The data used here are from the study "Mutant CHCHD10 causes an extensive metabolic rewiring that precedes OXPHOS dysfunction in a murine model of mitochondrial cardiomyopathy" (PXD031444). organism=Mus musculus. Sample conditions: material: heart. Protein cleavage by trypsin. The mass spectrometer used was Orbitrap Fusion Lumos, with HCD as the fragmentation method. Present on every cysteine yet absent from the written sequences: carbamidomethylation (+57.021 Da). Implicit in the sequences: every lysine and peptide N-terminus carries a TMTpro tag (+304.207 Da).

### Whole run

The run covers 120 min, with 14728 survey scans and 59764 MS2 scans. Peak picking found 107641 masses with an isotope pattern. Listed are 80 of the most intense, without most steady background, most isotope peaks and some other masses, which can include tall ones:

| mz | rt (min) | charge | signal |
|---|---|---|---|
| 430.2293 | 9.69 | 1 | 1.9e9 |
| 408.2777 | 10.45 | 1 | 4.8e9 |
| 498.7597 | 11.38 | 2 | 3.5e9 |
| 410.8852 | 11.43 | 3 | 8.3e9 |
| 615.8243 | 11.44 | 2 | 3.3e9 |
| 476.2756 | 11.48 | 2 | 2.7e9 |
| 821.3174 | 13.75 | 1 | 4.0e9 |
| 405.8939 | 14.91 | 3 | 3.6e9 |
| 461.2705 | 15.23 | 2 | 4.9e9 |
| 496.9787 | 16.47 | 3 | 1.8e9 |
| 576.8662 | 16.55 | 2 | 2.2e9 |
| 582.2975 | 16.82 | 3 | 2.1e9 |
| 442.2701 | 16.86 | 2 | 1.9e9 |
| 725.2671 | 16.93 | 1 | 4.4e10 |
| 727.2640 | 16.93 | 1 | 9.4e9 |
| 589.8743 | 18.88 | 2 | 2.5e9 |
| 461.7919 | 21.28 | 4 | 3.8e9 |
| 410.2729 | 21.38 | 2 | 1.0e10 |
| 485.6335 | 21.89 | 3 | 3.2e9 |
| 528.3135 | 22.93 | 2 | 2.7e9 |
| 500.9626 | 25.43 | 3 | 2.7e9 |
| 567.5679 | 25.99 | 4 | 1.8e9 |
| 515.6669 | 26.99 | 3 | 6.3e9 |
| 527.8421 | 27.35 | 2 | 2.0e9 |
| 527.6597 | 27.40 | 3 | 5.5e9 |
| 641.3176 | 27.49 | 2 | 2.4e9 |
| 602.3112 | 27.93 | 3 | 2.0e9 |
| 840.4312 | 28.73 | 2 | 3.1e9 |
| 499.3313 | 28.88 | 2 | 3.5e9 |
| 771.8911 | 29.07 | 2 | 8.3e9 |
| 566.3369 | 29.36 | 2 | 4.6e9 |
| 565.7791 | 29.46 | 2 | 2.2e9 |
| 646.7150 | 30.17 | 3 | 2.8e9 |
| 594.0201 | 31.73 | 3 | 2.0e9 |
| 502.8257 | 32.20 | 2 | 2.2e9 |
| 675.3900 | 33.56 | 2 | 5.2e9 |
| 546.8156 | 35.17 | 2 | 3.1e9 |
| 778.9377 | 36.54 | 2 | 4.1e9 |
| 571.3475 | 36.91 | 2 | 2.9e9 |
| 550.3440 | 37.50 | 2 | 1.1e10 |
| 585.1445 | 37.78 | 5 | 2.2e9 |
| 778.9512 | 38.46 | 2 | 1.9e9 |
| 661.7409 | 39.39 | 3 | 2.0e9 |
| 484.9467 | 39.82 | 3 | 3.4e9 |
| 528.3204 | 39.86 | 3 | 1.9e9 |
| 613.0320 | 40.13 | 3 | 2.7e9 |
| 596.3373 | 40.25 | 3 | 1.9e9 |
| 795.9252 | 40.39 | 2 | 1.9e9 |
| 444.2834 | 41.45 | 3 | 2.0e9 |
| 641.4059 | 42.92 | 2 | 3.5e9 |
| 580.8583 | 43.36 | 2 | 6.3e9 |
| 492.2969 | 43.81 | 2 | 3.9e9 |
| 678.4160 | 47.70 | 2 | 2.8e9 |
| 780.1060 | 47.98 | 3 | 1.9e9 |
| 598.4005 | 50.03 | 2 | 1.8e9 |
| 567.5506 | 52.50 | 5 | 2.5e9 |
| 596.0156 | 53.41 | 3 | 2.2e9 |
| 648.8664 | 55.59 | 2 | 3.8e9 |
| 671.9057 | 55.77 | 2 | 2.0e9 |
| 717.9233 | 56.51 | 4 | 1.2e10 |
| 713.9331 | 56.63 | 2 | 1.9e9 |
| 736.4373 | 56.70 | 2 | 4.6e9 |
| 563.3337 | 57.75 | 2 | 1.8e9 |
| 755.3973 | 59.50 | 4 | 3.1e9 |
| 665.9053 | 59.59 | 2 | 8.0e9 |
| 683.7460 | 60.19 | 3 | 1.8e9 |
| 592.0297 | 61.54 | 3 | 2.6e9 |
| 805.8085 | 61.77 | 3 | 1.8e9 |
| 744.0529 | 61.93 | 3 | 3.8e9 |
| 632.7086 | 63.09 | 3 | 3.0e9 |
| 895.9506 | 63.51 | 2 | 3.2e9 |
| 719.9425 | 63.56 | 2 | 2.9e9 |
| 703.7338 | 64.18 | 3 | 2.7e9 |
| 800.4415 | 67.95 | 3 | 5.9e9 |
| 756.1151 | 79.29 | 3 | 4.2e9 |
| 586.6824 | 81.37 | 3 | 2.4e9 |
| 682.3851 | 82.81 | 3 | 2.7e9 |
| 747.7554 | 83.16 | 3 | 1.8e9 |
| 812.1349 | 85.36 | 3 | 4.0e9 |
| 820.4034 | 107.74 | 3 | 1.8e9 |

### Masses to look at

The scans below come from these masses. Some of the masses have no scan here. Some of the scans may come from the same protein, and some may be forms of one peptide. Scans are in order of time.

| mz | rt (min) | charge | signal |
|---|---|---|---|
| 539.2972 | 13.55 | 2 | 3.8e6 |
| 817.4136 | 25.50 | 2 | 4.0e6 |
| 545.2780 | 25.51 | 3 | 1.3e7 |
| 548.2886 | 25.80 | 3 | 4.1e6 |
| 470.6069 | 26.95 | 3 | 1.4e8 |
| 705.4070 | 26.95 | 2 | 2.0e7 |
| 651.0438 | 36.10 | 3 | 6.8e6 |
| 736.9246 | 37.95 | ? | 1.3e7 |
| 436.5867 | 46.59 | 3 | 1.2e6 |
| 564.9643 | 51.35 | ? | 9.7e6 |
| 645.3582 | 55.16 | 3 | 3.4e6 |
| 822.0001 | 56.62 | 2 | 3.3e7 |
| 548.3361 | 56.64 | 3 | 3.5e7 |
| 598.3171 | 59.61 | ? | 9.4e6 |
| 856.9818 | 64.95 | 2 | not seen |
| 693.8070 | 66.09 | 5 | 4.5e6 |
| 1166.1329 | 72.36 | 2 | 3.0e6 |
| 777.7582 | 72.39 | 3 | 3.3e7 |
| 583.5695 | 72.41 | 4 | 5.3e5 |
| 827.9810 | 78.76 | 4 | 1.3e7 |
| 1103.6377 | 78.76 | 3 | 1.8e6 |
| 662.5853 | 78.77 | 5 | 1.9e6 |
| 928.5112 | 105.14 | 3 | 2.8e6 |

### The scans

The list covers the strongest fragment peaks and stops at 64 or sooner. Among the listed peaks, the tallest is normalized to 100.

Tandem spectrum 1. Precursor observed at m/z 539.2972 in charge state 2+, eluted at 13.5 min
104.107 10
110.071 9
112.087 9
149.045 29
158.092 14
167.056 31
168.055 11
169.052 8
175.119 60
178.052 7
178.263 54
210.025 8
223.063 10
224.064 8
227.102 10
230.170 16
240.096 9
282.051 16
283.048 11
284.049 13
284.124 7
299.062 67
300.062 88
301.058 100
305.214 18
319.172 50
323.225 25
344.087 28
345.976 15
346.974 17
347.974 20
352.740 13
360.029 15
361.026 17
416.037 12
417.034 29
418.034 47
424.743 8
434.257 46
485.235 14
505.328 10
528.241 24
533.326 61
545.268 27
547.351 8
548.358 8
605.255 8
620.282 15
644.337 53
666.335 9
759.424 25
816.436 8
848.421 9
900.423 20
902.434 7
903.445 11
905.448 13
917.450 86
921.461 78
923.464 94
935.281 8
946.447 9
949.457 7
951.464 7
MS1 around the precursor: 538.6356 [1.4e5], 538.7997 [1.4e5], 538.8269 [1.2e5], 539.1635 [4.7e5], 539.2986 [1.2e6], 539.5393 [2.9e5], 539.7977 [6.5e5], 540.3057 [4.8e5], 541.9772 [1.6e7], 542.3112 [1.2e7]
Assigned peaks: {"175.119": "y1 +R", "319.172": "y3 +GS", "545.268": "y5 +PE", "644.337": "y6 +V", "434.257": "b1 +E", "533.326": "b2 +V", "759.424": "b4 +PE", "816.436": "b5 +G", "158.092": "y1-NH3", "528.241": "y5-NH3", "505.328": "a2", "284.124": "int(PEG)", "112.087": "imm. R-NH3", "305.214": "tag ion"}
Possible peptides:
1. EVPEGSR: very strong

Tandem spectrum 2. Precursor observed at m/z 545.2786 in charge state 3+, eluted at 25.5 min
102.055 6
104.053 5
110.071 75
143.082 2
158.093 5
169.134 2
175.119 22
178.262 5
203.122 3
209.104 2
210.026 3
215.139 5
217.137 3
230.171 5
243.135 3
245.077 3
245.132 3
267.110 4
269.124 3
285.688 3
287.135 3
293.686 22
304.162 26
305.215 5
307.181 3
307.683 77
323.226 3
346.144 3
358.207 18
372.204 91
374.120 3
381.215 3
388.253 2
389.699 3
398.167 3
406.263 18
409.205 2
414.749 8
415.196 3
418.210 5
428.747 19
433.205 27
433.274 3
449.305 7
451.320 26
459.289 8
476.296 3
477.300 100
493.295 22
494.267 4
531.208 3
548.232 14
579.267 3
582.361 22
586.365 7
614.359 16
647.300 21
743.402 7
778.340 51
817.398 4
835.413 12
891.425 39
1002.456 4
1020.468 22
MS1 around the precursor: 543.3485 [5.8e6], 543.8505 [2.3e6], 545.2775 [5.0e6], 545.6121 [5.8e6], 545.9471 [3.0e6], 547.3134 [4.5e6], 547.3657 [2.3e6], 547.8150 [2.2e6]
Assigned peaks: {"175.119": "y1 +R", "304.162": "y2 +E", "433.205": "y3 +E", "548.232": "y4 +D", "647.300": "y5 +V", "778.340": "y6 +M", "891.425": "y7 +I", "1020.468": "y8 +E", "579.267": "y9²⁺ +H", "406.263": "b1 +T", "477.300": "b2 +A", "614.359": "b3 +H", "307.683": "b3²⁺", "743.402": "b4 +E", "372.204": "b4²⁺", "428.747": "b5²⁺ +I", "494.267": "b6²⁺ +M", "158.093": "y1-NH3", "287.135": "y2-NH3", "415.196": "y3-H2O", "531.208": "y4-NH3", "1002.456": "y8-H2O", "459.289": "b2-H2O", "449.305": "a2", "586.365": "a3", "209.104": "int(AH)", "215.139": "int(EI-CO)", "217.137": "int(IM-CO)", "243.135": "int(EI)", "245.077": "int(DE)", "245.132": "int(IM)", "267.110": "int(HE)", "346.144": "int(MVD)", "374.120": "int(DEE)", "102.055": "imm. E", "104.053": "imm. M", "110.071": "imm. H", "305.215": "tag ion"}
Possible peptides:
1. TAHEIMVDEER: very strong

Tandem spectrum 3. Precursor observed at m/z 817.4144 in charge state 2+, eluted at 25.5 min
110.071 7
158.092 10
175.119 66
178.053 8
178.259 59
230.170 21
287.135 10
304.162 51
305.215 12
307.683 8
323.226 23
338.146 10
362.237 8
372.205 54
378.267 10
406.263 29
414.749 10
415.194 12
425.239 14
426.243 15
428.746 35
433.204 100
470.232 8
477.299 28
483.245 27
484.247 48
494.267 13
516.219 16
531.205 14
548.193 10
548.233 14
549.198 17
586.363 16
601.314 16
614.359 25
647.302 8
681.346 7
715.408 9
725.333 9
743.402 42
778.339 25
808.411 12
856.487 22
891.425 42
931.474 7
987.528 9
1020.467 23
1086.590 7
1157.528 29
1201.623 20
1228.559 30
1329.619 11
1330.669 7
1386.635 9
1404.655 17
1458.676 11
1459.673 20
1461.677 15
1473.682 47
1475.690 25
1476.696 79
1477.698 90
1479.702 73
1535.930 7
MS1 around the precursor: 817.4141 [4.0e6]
Same neutral mass as scan 2, at another charge and at about the same time. Recurring here: that scan's y1, y2, y3, y4, y5, y6, y7 and y8.
Assigned peaks: {"175.119": "y1 +R", "304.162": "y2 +E", "433.204": "y3 +E", "548.233": "y4 +D", "647.302": "y5 +V", "778.339": "y6 +M", "891.425": "y7 +I", "1020.467": "y8 +E", "1157.528": "y9 +H", "1228.559": "y10 +A", "406.263": "b1 +T", "477.299": "b2 +A", "614.359": "b3 +H", "743.402": "b4 +E", "856.487": "b5 +I", "428.746": "b5²⁺", "987.528": "b6 +M", "494.267": "b6²⁺", "1086.590": "b7 +V", "1201.623": "b8 +D", "601.314": "b8²⁺", "1330.669": "b9 +E", "158.092": "y1-NH3", "287.135": "y2-NH3", "415.194": "y3-H2O", "531.205": "y4-NH3", "378.267": "a1", "586.363": "a3", "715.408": "a4", "808.411": "precursor-H2O²⁺", "338.146": "int(AHE)", "110.071": "imm. H", "305.215": "tag ion"}
Possible peptides:
1. TAHEIMVDEER: very strong

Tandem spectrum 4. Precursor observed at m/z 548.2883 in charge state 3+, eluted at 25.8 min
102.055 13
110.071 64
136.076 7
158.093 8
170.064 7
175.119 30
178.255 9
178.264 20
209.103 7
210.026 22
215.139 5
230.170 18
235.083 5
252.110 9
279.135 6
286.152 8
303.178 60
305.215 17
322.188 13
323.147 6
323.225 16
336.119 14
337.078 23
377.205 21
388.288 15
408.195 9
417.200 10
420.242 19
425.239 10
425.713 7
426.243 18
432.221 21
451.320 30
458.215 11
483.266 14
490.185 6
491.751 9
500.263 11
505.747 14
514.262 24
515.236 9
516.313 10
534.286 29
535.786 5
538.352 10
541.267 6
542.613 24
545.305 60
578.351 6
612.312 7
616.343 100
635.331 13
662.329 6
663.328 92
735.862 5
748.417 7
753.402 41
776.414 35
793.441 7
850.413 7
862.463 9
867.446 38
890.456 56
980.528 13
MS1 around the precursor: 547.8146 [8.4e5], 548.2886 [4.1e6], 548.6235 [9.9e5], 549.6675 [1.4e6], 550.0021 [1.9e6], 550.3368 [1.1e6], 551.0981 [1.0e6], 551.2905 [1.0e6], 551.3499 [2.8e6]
Assigned peaks: {"175.119": "y1 +R", "303.178": "y2 +Q", "432.221": "y3 +E", "545.305": "y4 +I", "616.343": "y5 +A", "753.402": "y6 +H", "377.205": "y6²⁺", "867.446": "y7 +N", "980.528": "y8 +L", "612.312": "y10²⁺ +NE", "420.242": "b1 +D", "534.286": "b2 +N", "663.328": "b3 +E", "776.414": "b4 +L", "890.456": "b5 +N", "514.262": "b6²⁺ +H", "158.093": "y1-NH3", "286.152": "y2-NH3", "850.413": "y7-NH3", "425.713": "y7-NH3²⁺", "505.747": "b6-NH3²⁺", "541.267": "b7-NH3²⁺", "662.329": "b9-NH3²⁺", "635.331": "a3", "748.417": "a4", "862.463": "a5", "542.613": "precursor-NH3³⁺", "209.103": "int(HA)", "252.110": "int(NH)", "322.188": "int(HAI)", "323.147": "int(NHA)", "102.055": "imm. E", "110.071": "imm. H", "305.215": "tag ion"}
Possible peptides:
1. DNELNHAIEQR: very strong

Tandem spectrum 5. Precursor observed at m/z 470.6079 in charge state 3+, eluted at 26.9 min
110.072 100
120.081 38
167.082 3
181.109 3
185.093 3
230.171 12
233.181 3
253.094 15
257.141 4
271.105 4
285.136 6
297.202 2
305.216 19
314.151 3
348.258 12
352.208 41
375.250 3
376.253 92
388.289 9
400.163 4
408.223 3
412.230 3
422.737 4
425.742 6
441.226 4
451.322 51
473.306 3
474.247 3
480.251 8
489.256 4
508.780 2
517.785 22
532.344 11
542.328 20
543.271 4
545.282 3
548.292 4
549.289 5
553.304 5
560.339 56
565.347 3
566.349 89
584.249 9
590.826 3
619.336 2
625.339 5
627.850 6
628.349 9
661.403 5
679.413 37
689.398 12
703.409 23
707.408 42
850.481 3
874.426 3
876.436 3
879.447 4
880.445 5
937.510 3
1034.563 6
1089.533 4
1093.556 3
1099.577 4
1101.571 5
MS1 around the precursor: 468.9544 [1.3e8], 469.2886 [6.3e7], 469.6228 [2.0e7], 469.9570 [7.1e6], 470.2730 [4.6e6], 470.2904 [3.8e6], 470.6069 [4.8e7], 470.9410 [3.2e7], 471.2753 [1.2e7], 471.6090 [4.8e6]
Assigned peaks: {"451.322": "y1 +K", "566.349": "y2 +D", "703.409": "y3 +H", "352.208": "y3²⁺", "850.481": "y4 +F", "425.742": "y4²⁺", "937.510": "y5 +S", "1034.563": "y6 +P", "517.785": "y6²⁺", "376.253": "b1 +A", "473.306": "b2 +P", "560.339": "b3 +S", "707.408": "b4 +F", "422.737": "b5²⁺ +H", "480.251": "b6²⁺ +D", "508.780": "y6-H2O²⁺", "542.328": "b3-H2O", "689.398": "b4-H2O", "348.258": "a1", "532.344": "a3", "679.413": "a4", "167.082": "int(PS-H2O)", "185.093": "int(PS)", "253.094": "int(HD)", "257.141": "int(FH-CO)", "285.136": "int(FH)", "400.163": "int(FHD)", "584.249": "int(PSFHD)", "110.072": "imm. H", "120.081": "imm. F", "305.216": "tag ion"}
Possible peptides:
1. APSFHDK: very strong

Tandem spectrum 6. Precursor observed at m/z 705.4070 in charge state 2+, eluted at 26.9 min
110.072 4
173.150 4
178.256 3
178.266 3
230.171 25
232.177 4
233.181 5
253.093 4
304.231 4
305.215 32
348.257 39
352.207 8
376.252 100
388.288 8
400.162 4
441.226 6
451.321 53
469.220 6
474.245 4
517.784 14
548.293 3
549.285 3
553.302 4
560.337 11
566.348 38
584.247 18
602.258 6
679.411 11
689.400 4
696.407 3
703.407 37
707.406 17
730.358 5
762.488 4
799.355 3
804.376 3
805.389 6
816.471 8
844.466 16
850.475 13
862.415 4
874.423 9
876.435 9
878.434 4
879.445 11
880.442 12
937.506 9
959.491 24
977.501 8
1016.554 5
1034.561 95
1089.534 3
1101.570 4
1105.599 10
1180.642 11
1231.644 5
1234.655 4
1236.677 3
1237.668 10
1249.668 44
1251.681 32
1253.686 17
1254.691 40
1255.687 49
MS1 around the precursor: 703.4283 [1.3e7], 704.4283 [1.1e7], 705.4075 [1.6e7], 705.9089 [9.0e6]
Same neutral mass as scan 5, in a different charge state and at about the same time. Shared peaks include that scan's b4, y1, y2, y3, y4, y5, y6 and y6²⁺.
Assigned peaks: {"451.321": "y1 +K", "566.348": "y2 +D", "703.407": "y3 +H", "850.475": "y4 +F", "937.506": "y5 +S", "1034.561": "y6 +P", "517.784": "y6²⁺", "376.252": "b1 +A", "560.337": "b3 +PS", "707.406": "b4 +F", "844.466": "b5 +H", "959.491": "b6 +D", "1016.554": "y6-H2O", "689.400": "b4-H2O", "348.257": "a1", "679.411": "a4", "816.471": "a5", "696.407": "precursor-H2O²⁺", "253.093": "int(HD)", "400.162": "int(FHD)", "469.220": "int(PSFH)", "584.247": "int(PSFHD)", "110.072": "imm. H", "305.215": "tag ion"}
Possible peptides:
1. APSFHDK: very strong

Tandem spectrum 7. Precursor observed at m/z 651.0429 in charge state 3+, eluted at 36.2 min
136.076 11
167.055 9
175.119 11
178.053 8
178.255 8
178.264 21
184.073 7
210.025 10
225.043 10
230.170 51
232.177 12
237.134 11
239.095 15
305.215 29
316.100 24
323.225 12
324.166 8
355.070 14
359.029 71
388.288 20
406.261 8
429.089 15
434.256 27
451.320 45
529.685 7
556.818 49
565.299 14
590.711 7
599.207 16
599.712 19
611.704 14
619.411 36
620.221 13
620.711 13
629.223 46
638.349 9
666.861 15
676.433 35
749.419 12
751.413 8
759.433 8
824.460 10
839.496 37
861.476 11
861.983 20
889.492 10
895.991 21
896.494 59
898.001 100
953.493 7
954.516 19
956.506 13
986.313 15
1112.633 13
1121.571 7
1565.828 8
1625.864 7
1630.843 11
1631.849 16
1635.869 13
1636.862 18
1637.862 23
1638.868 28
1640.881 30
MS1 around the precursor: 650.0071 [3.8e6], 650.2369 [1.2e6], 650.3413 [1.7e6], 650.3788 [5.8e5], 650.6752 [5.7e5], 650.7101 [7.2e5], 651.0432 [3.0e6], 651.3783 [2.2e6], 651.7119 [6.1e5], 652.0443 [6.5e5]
Assigned peaks: {"451.320": "y1 +K", "619.411": "y3 +PA", "676.433": "y4 +G", "839.496": "y5 +Y", "954.516": "y6 +D", "759.433": "y8²⁺ +MK", "434.256": "b1 +E", "565.299": "b2 +M", "1112.633": "b4 +KD", "556.818": "b4²⁺", "638.349": "b5²⁺ +Y", "666.861": "b6²⁺ +G", "406.261": "a1", "136.076": "imm. Y", "305.215": "tag ion"}
Possible peptides:
1. EMKDYGPAK: very strong

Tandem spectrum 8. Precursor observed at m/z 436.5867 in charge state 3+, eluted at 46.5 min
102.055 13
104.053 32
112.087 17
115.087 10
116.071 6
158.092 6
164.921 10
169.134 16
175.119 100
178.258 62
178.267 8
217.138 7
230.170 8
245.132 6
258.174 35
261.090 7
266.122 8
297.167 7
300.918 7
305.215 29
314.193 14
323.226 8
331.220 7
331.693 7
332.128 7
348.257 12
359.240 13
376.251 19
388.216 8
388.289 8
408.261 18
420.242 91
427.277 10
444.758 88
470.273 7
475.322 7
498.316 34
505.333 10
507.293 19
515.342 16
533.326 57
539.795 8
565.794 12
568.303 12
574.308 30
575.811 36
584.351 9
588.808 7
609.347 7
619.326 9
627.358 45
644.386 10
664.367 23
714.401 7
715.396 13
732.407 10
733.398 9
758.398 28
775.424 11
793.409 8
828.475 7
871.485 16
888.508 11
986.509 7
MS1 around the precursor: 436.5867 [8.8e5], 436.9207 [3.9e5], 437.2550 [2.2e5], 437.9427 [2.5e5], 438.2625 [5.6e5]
Assigned peaks: {"175.119": "y1 +R", "331.220": "y2 +R", "515.342": "y4 +AI", "258.174": "y4²⁺", "644.386": "y5 +E", "775.424": "y6 +M", "388.216": "y6²⁺", "888.508": "y7 +L", "444.758": "y7²⁺", "420.242": "b1 +D", "533.326": "b2 +L", "664.367": "b3 +M", "793.409": "b4 +E", "158.092": "y1-NH3", "314.193": "y2-NH3", "427.277": "y3-NH3", "498.316": "y4-NH3", "627.358": "y5-NH3", "758.398": "y6-NH3", "871.485": "y7-NH3", "505.333": "a2", "217.138": "int(LM-CO)", "245.132": "int(LM)", "261.090": "int(ME)", "332.128": "int(MEA)", "470.273": "int(EAIR)", "102.055": "imm. E", "104.053": "imm. M", "112.087": "imm. R-NH3", "305.215": "tag ion"}
Possible peptides:
1. DLMEAIRR: very strong

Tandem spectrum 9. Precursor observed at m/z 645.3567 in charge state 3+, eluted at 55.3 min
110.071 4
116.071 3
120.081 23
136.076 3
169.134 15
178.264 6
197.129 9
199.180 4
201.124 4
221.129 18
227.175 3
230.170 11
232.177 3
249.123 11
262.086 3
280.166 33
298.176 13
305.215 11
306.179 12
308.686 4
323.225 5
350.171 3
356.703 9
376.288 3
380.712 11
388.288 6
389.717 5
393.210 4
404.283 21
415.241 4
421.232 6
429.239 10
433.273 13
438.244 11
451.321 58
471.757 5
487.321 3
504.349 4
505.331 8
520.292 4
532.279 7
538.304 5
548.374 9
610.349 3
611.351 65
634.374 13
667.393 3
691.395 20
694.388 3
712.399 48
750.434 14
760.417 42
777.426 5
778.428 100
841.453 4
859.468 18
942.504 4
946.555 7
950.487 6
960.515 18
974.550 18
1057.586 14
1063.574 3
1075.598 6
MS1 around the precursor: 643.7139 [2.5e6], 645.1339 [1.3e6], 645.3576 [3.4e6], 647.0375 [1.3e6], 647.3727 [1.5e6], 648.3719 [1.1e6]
Assigned peaks: {"451.321": "y1 +K", "611.351": "y2 +C", "306.179": "y2²⁺", "712.399": "y3 +T", "356.703": "y3²⁺", "859.468": "y4 +F", "960.515": "y5 +T", "404.283": "b1 +V", "505.331": "b2 +T", "634.374": "b3 +E", "691.395": "b4 +G", "778.428": "b5 +S", "974.550": "b7 +PV", "1075.598": "b8 +T", "694.388": "y3-H2O", "841.453": "y4-H2O", "421.232": "y4-H2O²⁺", "942.504": "y5-H2O", "471.757": "y5-H2O²⁺", "487.321": "b2-H2O", "760.417": "b5-H2O", "1057.586": "b8-H2O", "376.288": "a1", "750.434": "a5", "946.555": "a7", "169.134": "int(PV-CO)", "197.129": "int(PV)", "201.124": "int(VT)", "221.129": "int(TF-CO)", "249.123": "int(TF)", "262.086": "int(TC)", "280.166": "int(PVT-H2O)", "298.176": "int(PVT)", "350.171": "int(TFT)", "120.081": "imm. F", "305.215": "tag ion"}
Possible peptides:
1. VTEGSPVTFTCK: very strong

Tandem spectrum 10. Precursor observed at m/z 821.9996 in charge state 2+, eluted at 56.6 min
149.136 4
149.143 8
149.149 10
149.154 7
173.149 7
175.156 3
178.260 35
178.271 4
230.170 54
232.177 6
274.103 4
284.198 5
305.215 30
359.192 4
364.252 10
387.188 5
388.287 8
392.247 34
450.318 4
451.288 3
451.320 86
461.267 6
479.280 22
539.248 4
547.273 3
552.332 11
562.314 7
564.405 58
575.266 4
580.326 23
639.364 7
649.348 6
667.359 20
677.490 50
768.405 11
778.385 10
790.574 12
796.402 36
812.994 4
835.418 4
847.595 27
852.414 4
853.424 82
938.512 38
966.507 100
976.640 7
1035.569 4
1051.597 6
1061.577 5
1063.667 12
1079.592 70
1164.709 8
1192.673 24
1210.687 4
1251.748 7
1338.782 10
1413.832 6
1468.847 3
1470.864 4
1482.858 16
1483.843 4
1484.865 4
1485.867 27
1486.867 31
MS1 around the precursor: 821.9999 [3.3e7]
Assigned peaks: {"451.320": "y1 +K", "564.405": "y2 +L", "677.490": "y3 +L", "790.574": "y4 +L", "847.595": "y5 +G", "976.640": "y6 +E", "1063.667": "y7 +S", "1164.709": "y8 +T", "1251.748": "y9 +S", "392.247": "b1 +S", "479.280": "b2 +S", "580.326": "b3 +T", "667.359": "b4 +S", "796.402": "b5 +E", "853.424": "b6 +G", "966.507": "b7 +L", "1079.592": "b8 +L", "1192.673": "b9 +L", "461.267": "b2-H2O", "562.314": "b3-H2O", "649.348": "b4-H2O", "778.385": "b5-H2O", "835.418": "b6-H2O", "1061.577": "b8-H2O", "364.252": "a1", "451.288": "a2", "552.332": "a3", "639.364": "a4", "768.405": "a5", "938.512": "a7", "1051.597": "a8", "812.994": "precursor-H2O²⁺", "274.103": "int(SEG)", "284.198": "int(GLL)", "387.188": "int(SEGL)", "305.215": "tag ion"}
Possible peptides:
1. SSTSEGLLLK: very strong

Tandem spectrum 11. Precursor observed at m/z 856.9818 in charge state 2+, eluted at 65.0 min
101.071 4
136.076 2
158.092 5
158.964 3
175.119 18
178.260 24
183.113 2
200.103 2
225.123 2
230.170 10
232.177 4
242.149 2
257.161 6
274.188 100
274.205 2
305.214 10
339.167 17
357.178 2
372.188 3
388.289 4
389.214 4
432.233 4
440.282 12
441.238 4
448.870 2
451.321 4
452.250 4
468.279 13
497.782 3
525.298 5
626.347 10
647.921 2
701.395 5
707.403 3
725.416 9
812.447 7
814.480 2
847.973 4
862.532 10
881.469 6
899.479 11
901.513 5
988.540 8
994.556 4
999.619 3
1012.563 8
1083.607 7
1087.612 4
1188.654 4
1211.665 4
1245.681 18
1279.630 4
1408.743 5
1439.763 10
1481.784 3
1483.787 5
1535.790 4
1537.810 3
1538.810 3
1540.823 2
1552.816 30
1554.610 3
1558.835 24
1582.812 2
Assigned peaks: {"175.119": "y1 +R", "274.188": "y2 +V", "389.214": "y3 +D", "701.395": "y6 +AQL", "814.480": "y7 +I", "901.513": "y8 +S", "988.540": "y9 +S", "1087.612": "y10 +V", "1188.654": "y11 +T", "1245.681": "y12 +G", "468.279": "b1 +Y", "525.298": "b2 +G", "626.347": "b3 +T", "725.416": "b4 +V", "812.447": "b5 +S", "899.479": "b6 +S", "1012.563": "b7 +I", "1083.607": "b8 +A", "1211.665": "b9 +Q", "1439.763": "b11 +LD", "158.092": "y1-NH3", "257.161": "y2-NH3", "372.188": "y3-NH3", "707.403": "b4-H2O", "881.469": "b6-H2O", "994.556": "b7-H2O", "440.282": "a1", "847.973": "precursor-H2O²⁺", "200.103": "int(AQ)", "242.149": "int(QL)", "357.178": "int(QLD)", "101.071": "imm. Q", "136.076": "imm. Y", "305.214": "tag ion"}
Possible peptides:
1. YGTVSSIAQLDVR: very strong

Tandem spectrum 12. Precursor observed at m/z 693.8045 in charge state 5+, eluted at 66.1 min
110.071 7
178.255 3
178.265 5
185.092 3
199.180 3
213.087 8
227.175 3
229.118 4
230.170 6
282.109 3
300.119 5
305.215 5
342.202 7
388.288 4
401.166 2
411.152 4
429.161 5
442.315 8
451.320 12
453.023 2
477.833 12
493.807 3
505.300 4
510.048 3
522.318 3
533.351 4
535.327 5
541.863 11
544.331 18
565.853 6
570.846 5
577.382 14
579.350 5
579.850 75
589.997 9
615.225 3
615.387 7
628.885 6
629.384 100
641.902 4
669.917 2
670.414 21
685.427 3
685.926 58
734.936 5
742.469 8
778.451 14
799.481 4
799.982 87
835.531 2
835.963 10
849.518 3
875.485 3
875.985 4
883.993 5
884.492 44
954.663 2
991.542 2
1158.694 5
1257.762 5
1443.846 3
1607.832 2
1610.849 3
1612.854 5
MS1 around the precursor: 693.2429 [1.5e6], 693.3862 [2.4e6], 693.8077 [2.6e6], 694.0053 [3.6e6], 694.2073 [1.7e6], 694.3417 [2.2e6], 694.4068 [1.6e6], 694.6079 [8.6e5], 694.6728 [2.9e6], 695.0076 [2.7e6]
Assigned peaks: {"451.320": "y1 +K", "442.315": "y2²⁺ +K", "954.663": "y3 +A", "477.833": "y3²⁺", "541.863": "y4²⁺ +Q", "577.382": "y5²⁺ +A", "641.902": "y6²⁺ +E", "670.414": "y7²⁺ +G", "734.936": "y8²⁺ +E", "778.451": "y9²⁺ +S", "835.963": "y10²⁺ +D", "884.492": "y11²⁺ +P", "589.997": "y11³⁺", "991.542": "y13²⁺ +DV", "493.807": "b7²⁺", "544.331": "b8²⁺ +T", "1158.694": "b9 +A", "579.850": "b9²⁺", "1257.762": "b10 +V", "629.384": "b10²⁺", "685.926": "b11²⁺ +L", "742.469": "b12²⁺ +L", "799.982": "b13²⁺ +D", "849.518": "b14²⁺ +V", "533.351": "y4-NH3²⁺", "875.485": "y11-H2O²⁺", "875.985": "y11-NH3²⁺", "535.327": "b8-H2O²⁺", "570.846": "b9-H2O²⁺", "185.092": "int(PD-CO)", "199.180": "int(LL-CO)", "213.087": "int(PD)", "227.175": "int(LL)", "229.118": "int(LD)", "282.109": "int(PDS-H2O)", "300.119": "int(PDS)", "342.202": "int(LLD)", "429.161": "int(PDSE)", "615.225": "int(PDSEGE)", "305.215": "tag ion"}
Possible peptides:
1. RLVGQGATAVLLDVPDSEGEAQAKK: very strong

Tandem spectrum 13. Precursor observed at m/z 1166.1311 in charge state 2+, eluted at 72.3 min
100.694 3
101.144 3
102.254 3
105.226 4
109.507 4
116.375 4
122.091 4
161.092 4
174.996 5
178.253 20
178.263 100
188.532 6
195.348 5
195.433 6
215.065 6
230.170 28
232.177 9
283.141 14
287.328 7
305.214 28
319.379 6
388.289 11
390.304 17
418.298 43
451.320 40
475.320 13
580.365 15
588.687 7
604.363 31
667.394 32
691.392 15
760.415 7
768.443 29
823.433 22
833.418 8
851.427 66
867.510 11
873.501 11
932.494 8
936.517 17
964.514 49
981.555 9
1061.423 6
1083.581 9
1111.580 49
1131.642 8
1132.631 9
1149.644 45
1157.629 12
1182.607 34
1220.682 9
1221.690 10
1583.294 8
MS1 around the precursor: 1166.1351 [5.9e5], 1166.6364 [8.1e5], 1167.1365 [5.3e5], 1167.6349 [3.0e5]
Assigned peaks: {"451.320": "y1 +K", "580.365": "y2 +E", "667.394": "y3 +S", "768.443": "y4 +T", "867.510": "y5 +V", "981.555": "y6 +N", "1149.644": "y8 +PA", "1220.682": "y9 +A", "418.298": "b1 +L", "475.320": "b2 +G", "604.363": "b3 +E", "691.392": "b4 +S", "851.427": "b5 +C", "964.514": "b6 +I", "1111.580": "b7 +F", "1182.607": "b8 +A", "1131.642": "y8-H2O", "833.418": "b5-H2O", "390.304": "a1", "823.433": "a5", "936.517": "a6", "1083.581": "a7", "283.141": "int(PAN)", "305.214": "tag ion", "1221.690": "y9+i"}
Possible peptides:
1. LGESCIFAPANVTSEK: very strong

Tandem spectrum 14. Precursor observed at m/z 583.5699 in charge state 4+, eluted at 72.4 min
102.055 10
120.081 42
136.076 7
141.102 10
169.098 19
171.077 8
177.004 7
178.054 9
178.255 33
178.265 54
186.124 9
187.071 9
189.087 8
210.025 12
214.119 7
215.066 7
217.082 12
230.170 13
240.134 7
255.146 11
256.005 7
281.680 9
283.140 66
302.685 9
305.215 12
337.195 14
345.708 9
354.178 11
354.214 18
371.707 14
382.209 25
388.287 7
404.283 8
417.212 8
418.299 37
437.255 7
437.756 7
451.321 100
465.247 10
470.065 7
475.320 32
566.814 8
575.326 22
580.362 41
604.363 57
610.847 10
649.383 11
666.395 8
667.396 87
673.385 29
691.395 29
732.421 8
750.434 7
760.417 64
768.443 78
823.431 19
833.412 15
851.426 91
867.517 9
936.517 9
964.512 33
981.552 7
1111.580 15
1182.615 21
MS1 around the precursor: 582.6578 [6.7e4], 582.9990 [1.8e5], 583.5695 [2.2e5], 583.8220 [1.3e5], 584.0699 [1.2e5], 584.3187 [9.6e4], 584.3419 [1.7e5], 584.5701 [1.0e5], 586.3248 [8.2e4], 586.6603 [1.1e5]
The same neutral mass as scan 13, in a different charge state and at about the same time. Recurring here: that scan's b7, b8, y1, y2, y3, y4, y5 and y6.
Assigned peaks: {"451.321": "y1 +K", "580.362": "y2 +E", "667.396": "y3 +S", "768.443": "y4 +T", "867.517": "y5 +V", "981.552": "y6 +N", "575.326": "y8²⁺ +PA", "610.847": "y9²⁺ +A", "418.299": "b1 +L", "475.320": "b2 +G", "604.363": "b3 +E", "691.395": "b4 +S", "851.426": "b5 +C", "964.512": "b6 +I", "1111.580": "b7 +F", "1182.615": "b8 +A", "281.680": "y2-H2O²⁺", "649.383": "y3-H2O", "750.434": "y4-H2O", "566.814": "y8-NH3²⁺", "673.385": "b4-H2O", "833.412": "b5-H2O", "823.431": "a5", "936.517": "a6", "141.102": "int(AP-CO)", "169.098": "int(AP)", "171.077": "int(TS-H2O)", "186.124": "int(NV-CO)", "187.071": "int(GE)", "189.087": "int(TS)", "214.119": "int(NV)", "217.082": "int(ES)", "240.134": "int(APA)", "283.140": "int(PAN)", "354.178": "int(APAN)", "382.209": "int(PANV)", "102.055": "imm. E", "120.081": "imm. F", "305.215": "tag ion"}
Possible peptides:
1. LGESCIFAPANVTSEK: very strong

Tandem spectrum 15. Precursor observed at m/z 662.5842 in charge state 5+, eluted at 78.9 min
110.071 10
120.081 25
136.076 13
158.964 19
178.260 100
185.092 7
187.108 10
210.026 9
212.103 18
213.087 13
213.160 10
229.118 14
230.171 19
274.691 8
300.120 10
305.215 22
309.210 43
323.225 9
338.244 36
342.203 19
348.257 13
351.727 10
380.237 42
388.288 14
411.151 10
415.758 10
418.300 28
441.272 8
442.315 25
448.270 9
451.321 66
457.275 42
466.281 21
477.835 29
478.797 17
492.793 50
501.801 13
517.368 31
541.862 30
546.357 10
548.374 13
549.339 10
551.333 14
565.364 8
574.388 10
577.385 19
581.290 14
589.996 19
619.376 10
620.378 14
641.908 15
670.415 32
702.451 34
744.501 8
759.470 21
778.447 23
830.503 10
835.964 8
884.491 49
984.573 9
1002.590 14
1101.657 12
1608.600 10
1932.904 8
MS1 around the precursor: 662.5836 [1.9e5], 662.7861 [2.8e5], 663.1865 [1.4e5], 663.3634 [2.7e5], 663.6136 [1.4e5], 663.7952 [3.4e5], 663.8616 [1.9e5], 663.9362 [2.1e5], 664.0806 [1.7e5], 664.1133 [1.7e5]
Compared with scan 12, the neutral mass is about 156.10 Da lighter. The peaks in common include that scan's y4²⁺, y5²⁺, y6²⁺, y7²⁺, y9²⁺, y10²⁺, y11²⁺ and y11³⁺. Moved by the same mass: scan 12's b9 to 1002.590 (b8 here), b10 to 1101.657 (b9 here).
Assigned peaks: {"451.321": "y1 +K", "442.315": "y2²⁺ +K", "477.835": "y3²⁺ +A", "541.862": "y4²⁺ +Q", "577.385": "y5²⁺ +A", "641.908": "y6²⁺ +E", "670.415": "y7²⁺ +G", "778.447": "y9²⁺ +SE", "835.964": "y10²⁺ +D", "884.491": "y11²⁺ +P", "589.996": "y11³⁺", "418.300": "b1 +L", "517.368": "b2 +V", "574.388": "b3 +G", "702.451": "b4 +Q", "759.470": "b5 +G", "830.503": "b6 +A", "1002.590": "b8 +TA", "1101.657": "b9 +V", "984.573": "b8-H2O", "300.120": "int(PDS)", "342.203": "int(LLD)", "441.272": "int(VLLD)", "305.215": "tag ion"}
Possible peptides:
1. LVGQGATAVLLDVPDSEGEAQAKK: very strong

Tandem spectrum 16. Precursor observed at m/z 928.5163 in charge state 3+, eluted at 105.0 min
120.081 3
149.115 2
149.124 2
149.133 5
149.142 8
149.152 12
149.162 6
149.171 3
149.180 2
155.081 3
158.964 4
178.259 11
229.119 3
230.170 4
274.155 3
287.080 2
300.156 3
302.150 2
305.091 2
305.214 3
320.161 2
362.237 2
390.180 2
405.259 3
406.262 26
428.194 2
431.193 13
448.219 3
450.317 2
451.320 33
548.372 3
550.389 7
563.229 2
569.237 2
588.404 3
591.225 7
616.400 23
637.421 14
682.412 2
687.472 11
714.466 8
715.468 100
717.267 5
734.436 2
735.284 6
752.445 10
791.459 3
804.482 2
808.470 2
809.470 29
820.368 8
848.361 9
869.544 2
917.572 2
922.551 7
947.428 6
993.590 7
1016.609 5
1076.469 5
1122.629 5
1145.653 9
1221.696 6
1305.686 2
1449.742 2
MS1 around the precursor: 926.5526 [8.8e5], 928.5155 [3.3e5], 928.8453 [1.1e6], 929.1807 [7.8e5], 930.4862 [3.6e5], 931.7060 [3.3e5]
Assigned peaks: {"451.320": "y1 +K", "550.389": "y2 +V", "637.421": "y3 +S", "752.445": "y4 +D", "809.470": "y5 +G", "922.551": "y6 +L", "993.590": "y7 +A", "1122.629": "y8 +E", "1221.696": "y9 +V", "406.262": "b1 +T", "616.400": "b3 +PL", "715.468": "b4 +V", "869.544": "b6 +PG", "1016.609": "b7 +F", "1145.653": "b8 +E", "1305.686": "b9 +C", "1449.742": "b11 +SG", "734.436": "y4-H2O", "791.459": "y5-H2O", "588.404": "a3", "687.472": "a4", "155.081": "int(PG)", "229.119": "int(VE)", "287.080": "int(CSG-H2O)", "300.156": "int(VEA)", "302.150": "int(PGF)", "305.091": "int(CSG)", "431.193": "int(PGFE)", "591.225": "int(PGFEC)", "120.081": "imm. F", "305.214": "tag ion"}
Possible peptides:
1. TPLVPGFECSGIVEALGDSVK: very strong

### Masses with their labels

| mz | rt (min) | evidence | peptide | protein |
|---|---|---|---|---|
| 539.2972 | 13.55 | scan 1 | EVPEGSR | Mypn (or a close relative) |
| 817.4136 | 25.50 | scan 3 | TAHEIMVDEER | Mrpl1 |
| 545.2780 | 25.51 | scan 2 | TAHEIMVDEER | Mrpl1 |
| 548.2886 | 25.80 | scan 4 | DNELNHAIEQR | Mypn |
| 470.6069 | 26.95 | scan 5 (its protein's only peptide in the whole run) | APSFHDK | Cox7b (rests on one peptide) |
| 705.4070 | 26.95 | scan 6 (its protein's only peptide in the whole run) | APSFHDK | Cox7b (rests on one peptide) |
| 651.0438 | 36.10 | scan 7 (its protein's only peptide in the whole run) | EMKDYGPAK | Hmgb3 (rests on one peptide) |
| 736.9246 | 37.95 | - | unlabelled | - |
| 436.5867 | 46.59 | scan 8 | DLMEAIRR | Mien1 |
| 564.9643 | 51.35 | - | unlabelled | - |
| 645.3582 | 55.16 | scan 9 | VTEGSPVTFTCK | Mypn |
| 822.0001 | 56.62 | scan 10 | SSTSEGLLLK | Mrpl1 |
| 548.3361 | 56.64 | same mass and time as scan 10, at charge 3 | SSTSEGLLLK | Mrpl1 |
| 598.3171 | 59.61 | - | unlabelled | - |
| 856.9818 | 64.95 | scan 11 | YGTVSSIAQLDVR | Mypn |
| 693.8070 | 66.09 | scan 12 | RLVGQGATAVLLDVPDSEGEAQAKK | a variant or close relative of Hsd17b10 |
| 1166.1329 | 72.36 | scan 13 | LGESCIFAPANVTSEK | Hsd17b10 |
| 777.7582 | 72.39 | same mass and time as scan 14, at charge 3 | LGESCIFAPANVTSEK | Hsd17b10 |
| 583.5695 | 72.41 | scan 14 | LGESCIFAPANVTSEK | Hsd17b10 |
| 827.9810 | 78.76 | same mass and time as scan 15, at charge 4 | LVGQGATAVLLDVPDSEGEAQAKK | a variant or close relative of Hsd17b10 |
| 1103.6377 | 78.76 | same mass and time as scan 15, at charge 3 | LVGQGATAVLLDVPDSEGEAQAKK | a variant or close relative of Hsd17b10 |
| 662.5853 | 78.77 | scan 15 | LVGQGATAVLLDVPDSEGEAQAKK | a variant or close relative of Hsd17b10 |
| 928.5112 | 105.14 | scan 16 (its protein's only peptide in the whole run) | TPLVPGFECSGIVEALGDSVK | Vat1l (rests on one peptide) |

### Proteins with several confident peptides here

- Scans 1, 4, 9 and 11: 4 peptides of Myopalladin (Mypn, Q5DTJ9). These scans cover residues 219-229, 277-283, 518-530 and 952-963 of its 1315 residues. 1 of the peptides could also come from a close relative.
- Scans 2, 3 and 10: 2 peptides of Large ribosomal subunit protein uL1m (Mrpl1, Q99N96). These scans cover residues 244-254 and 302-311 of its 336 residues.
- Scans 12, 13, 14 and 15: 3 peptides of 3-hydroxyacyl-CoA dehydrogenase type-2 (Hsd17b10, O08756) or of its close relatives.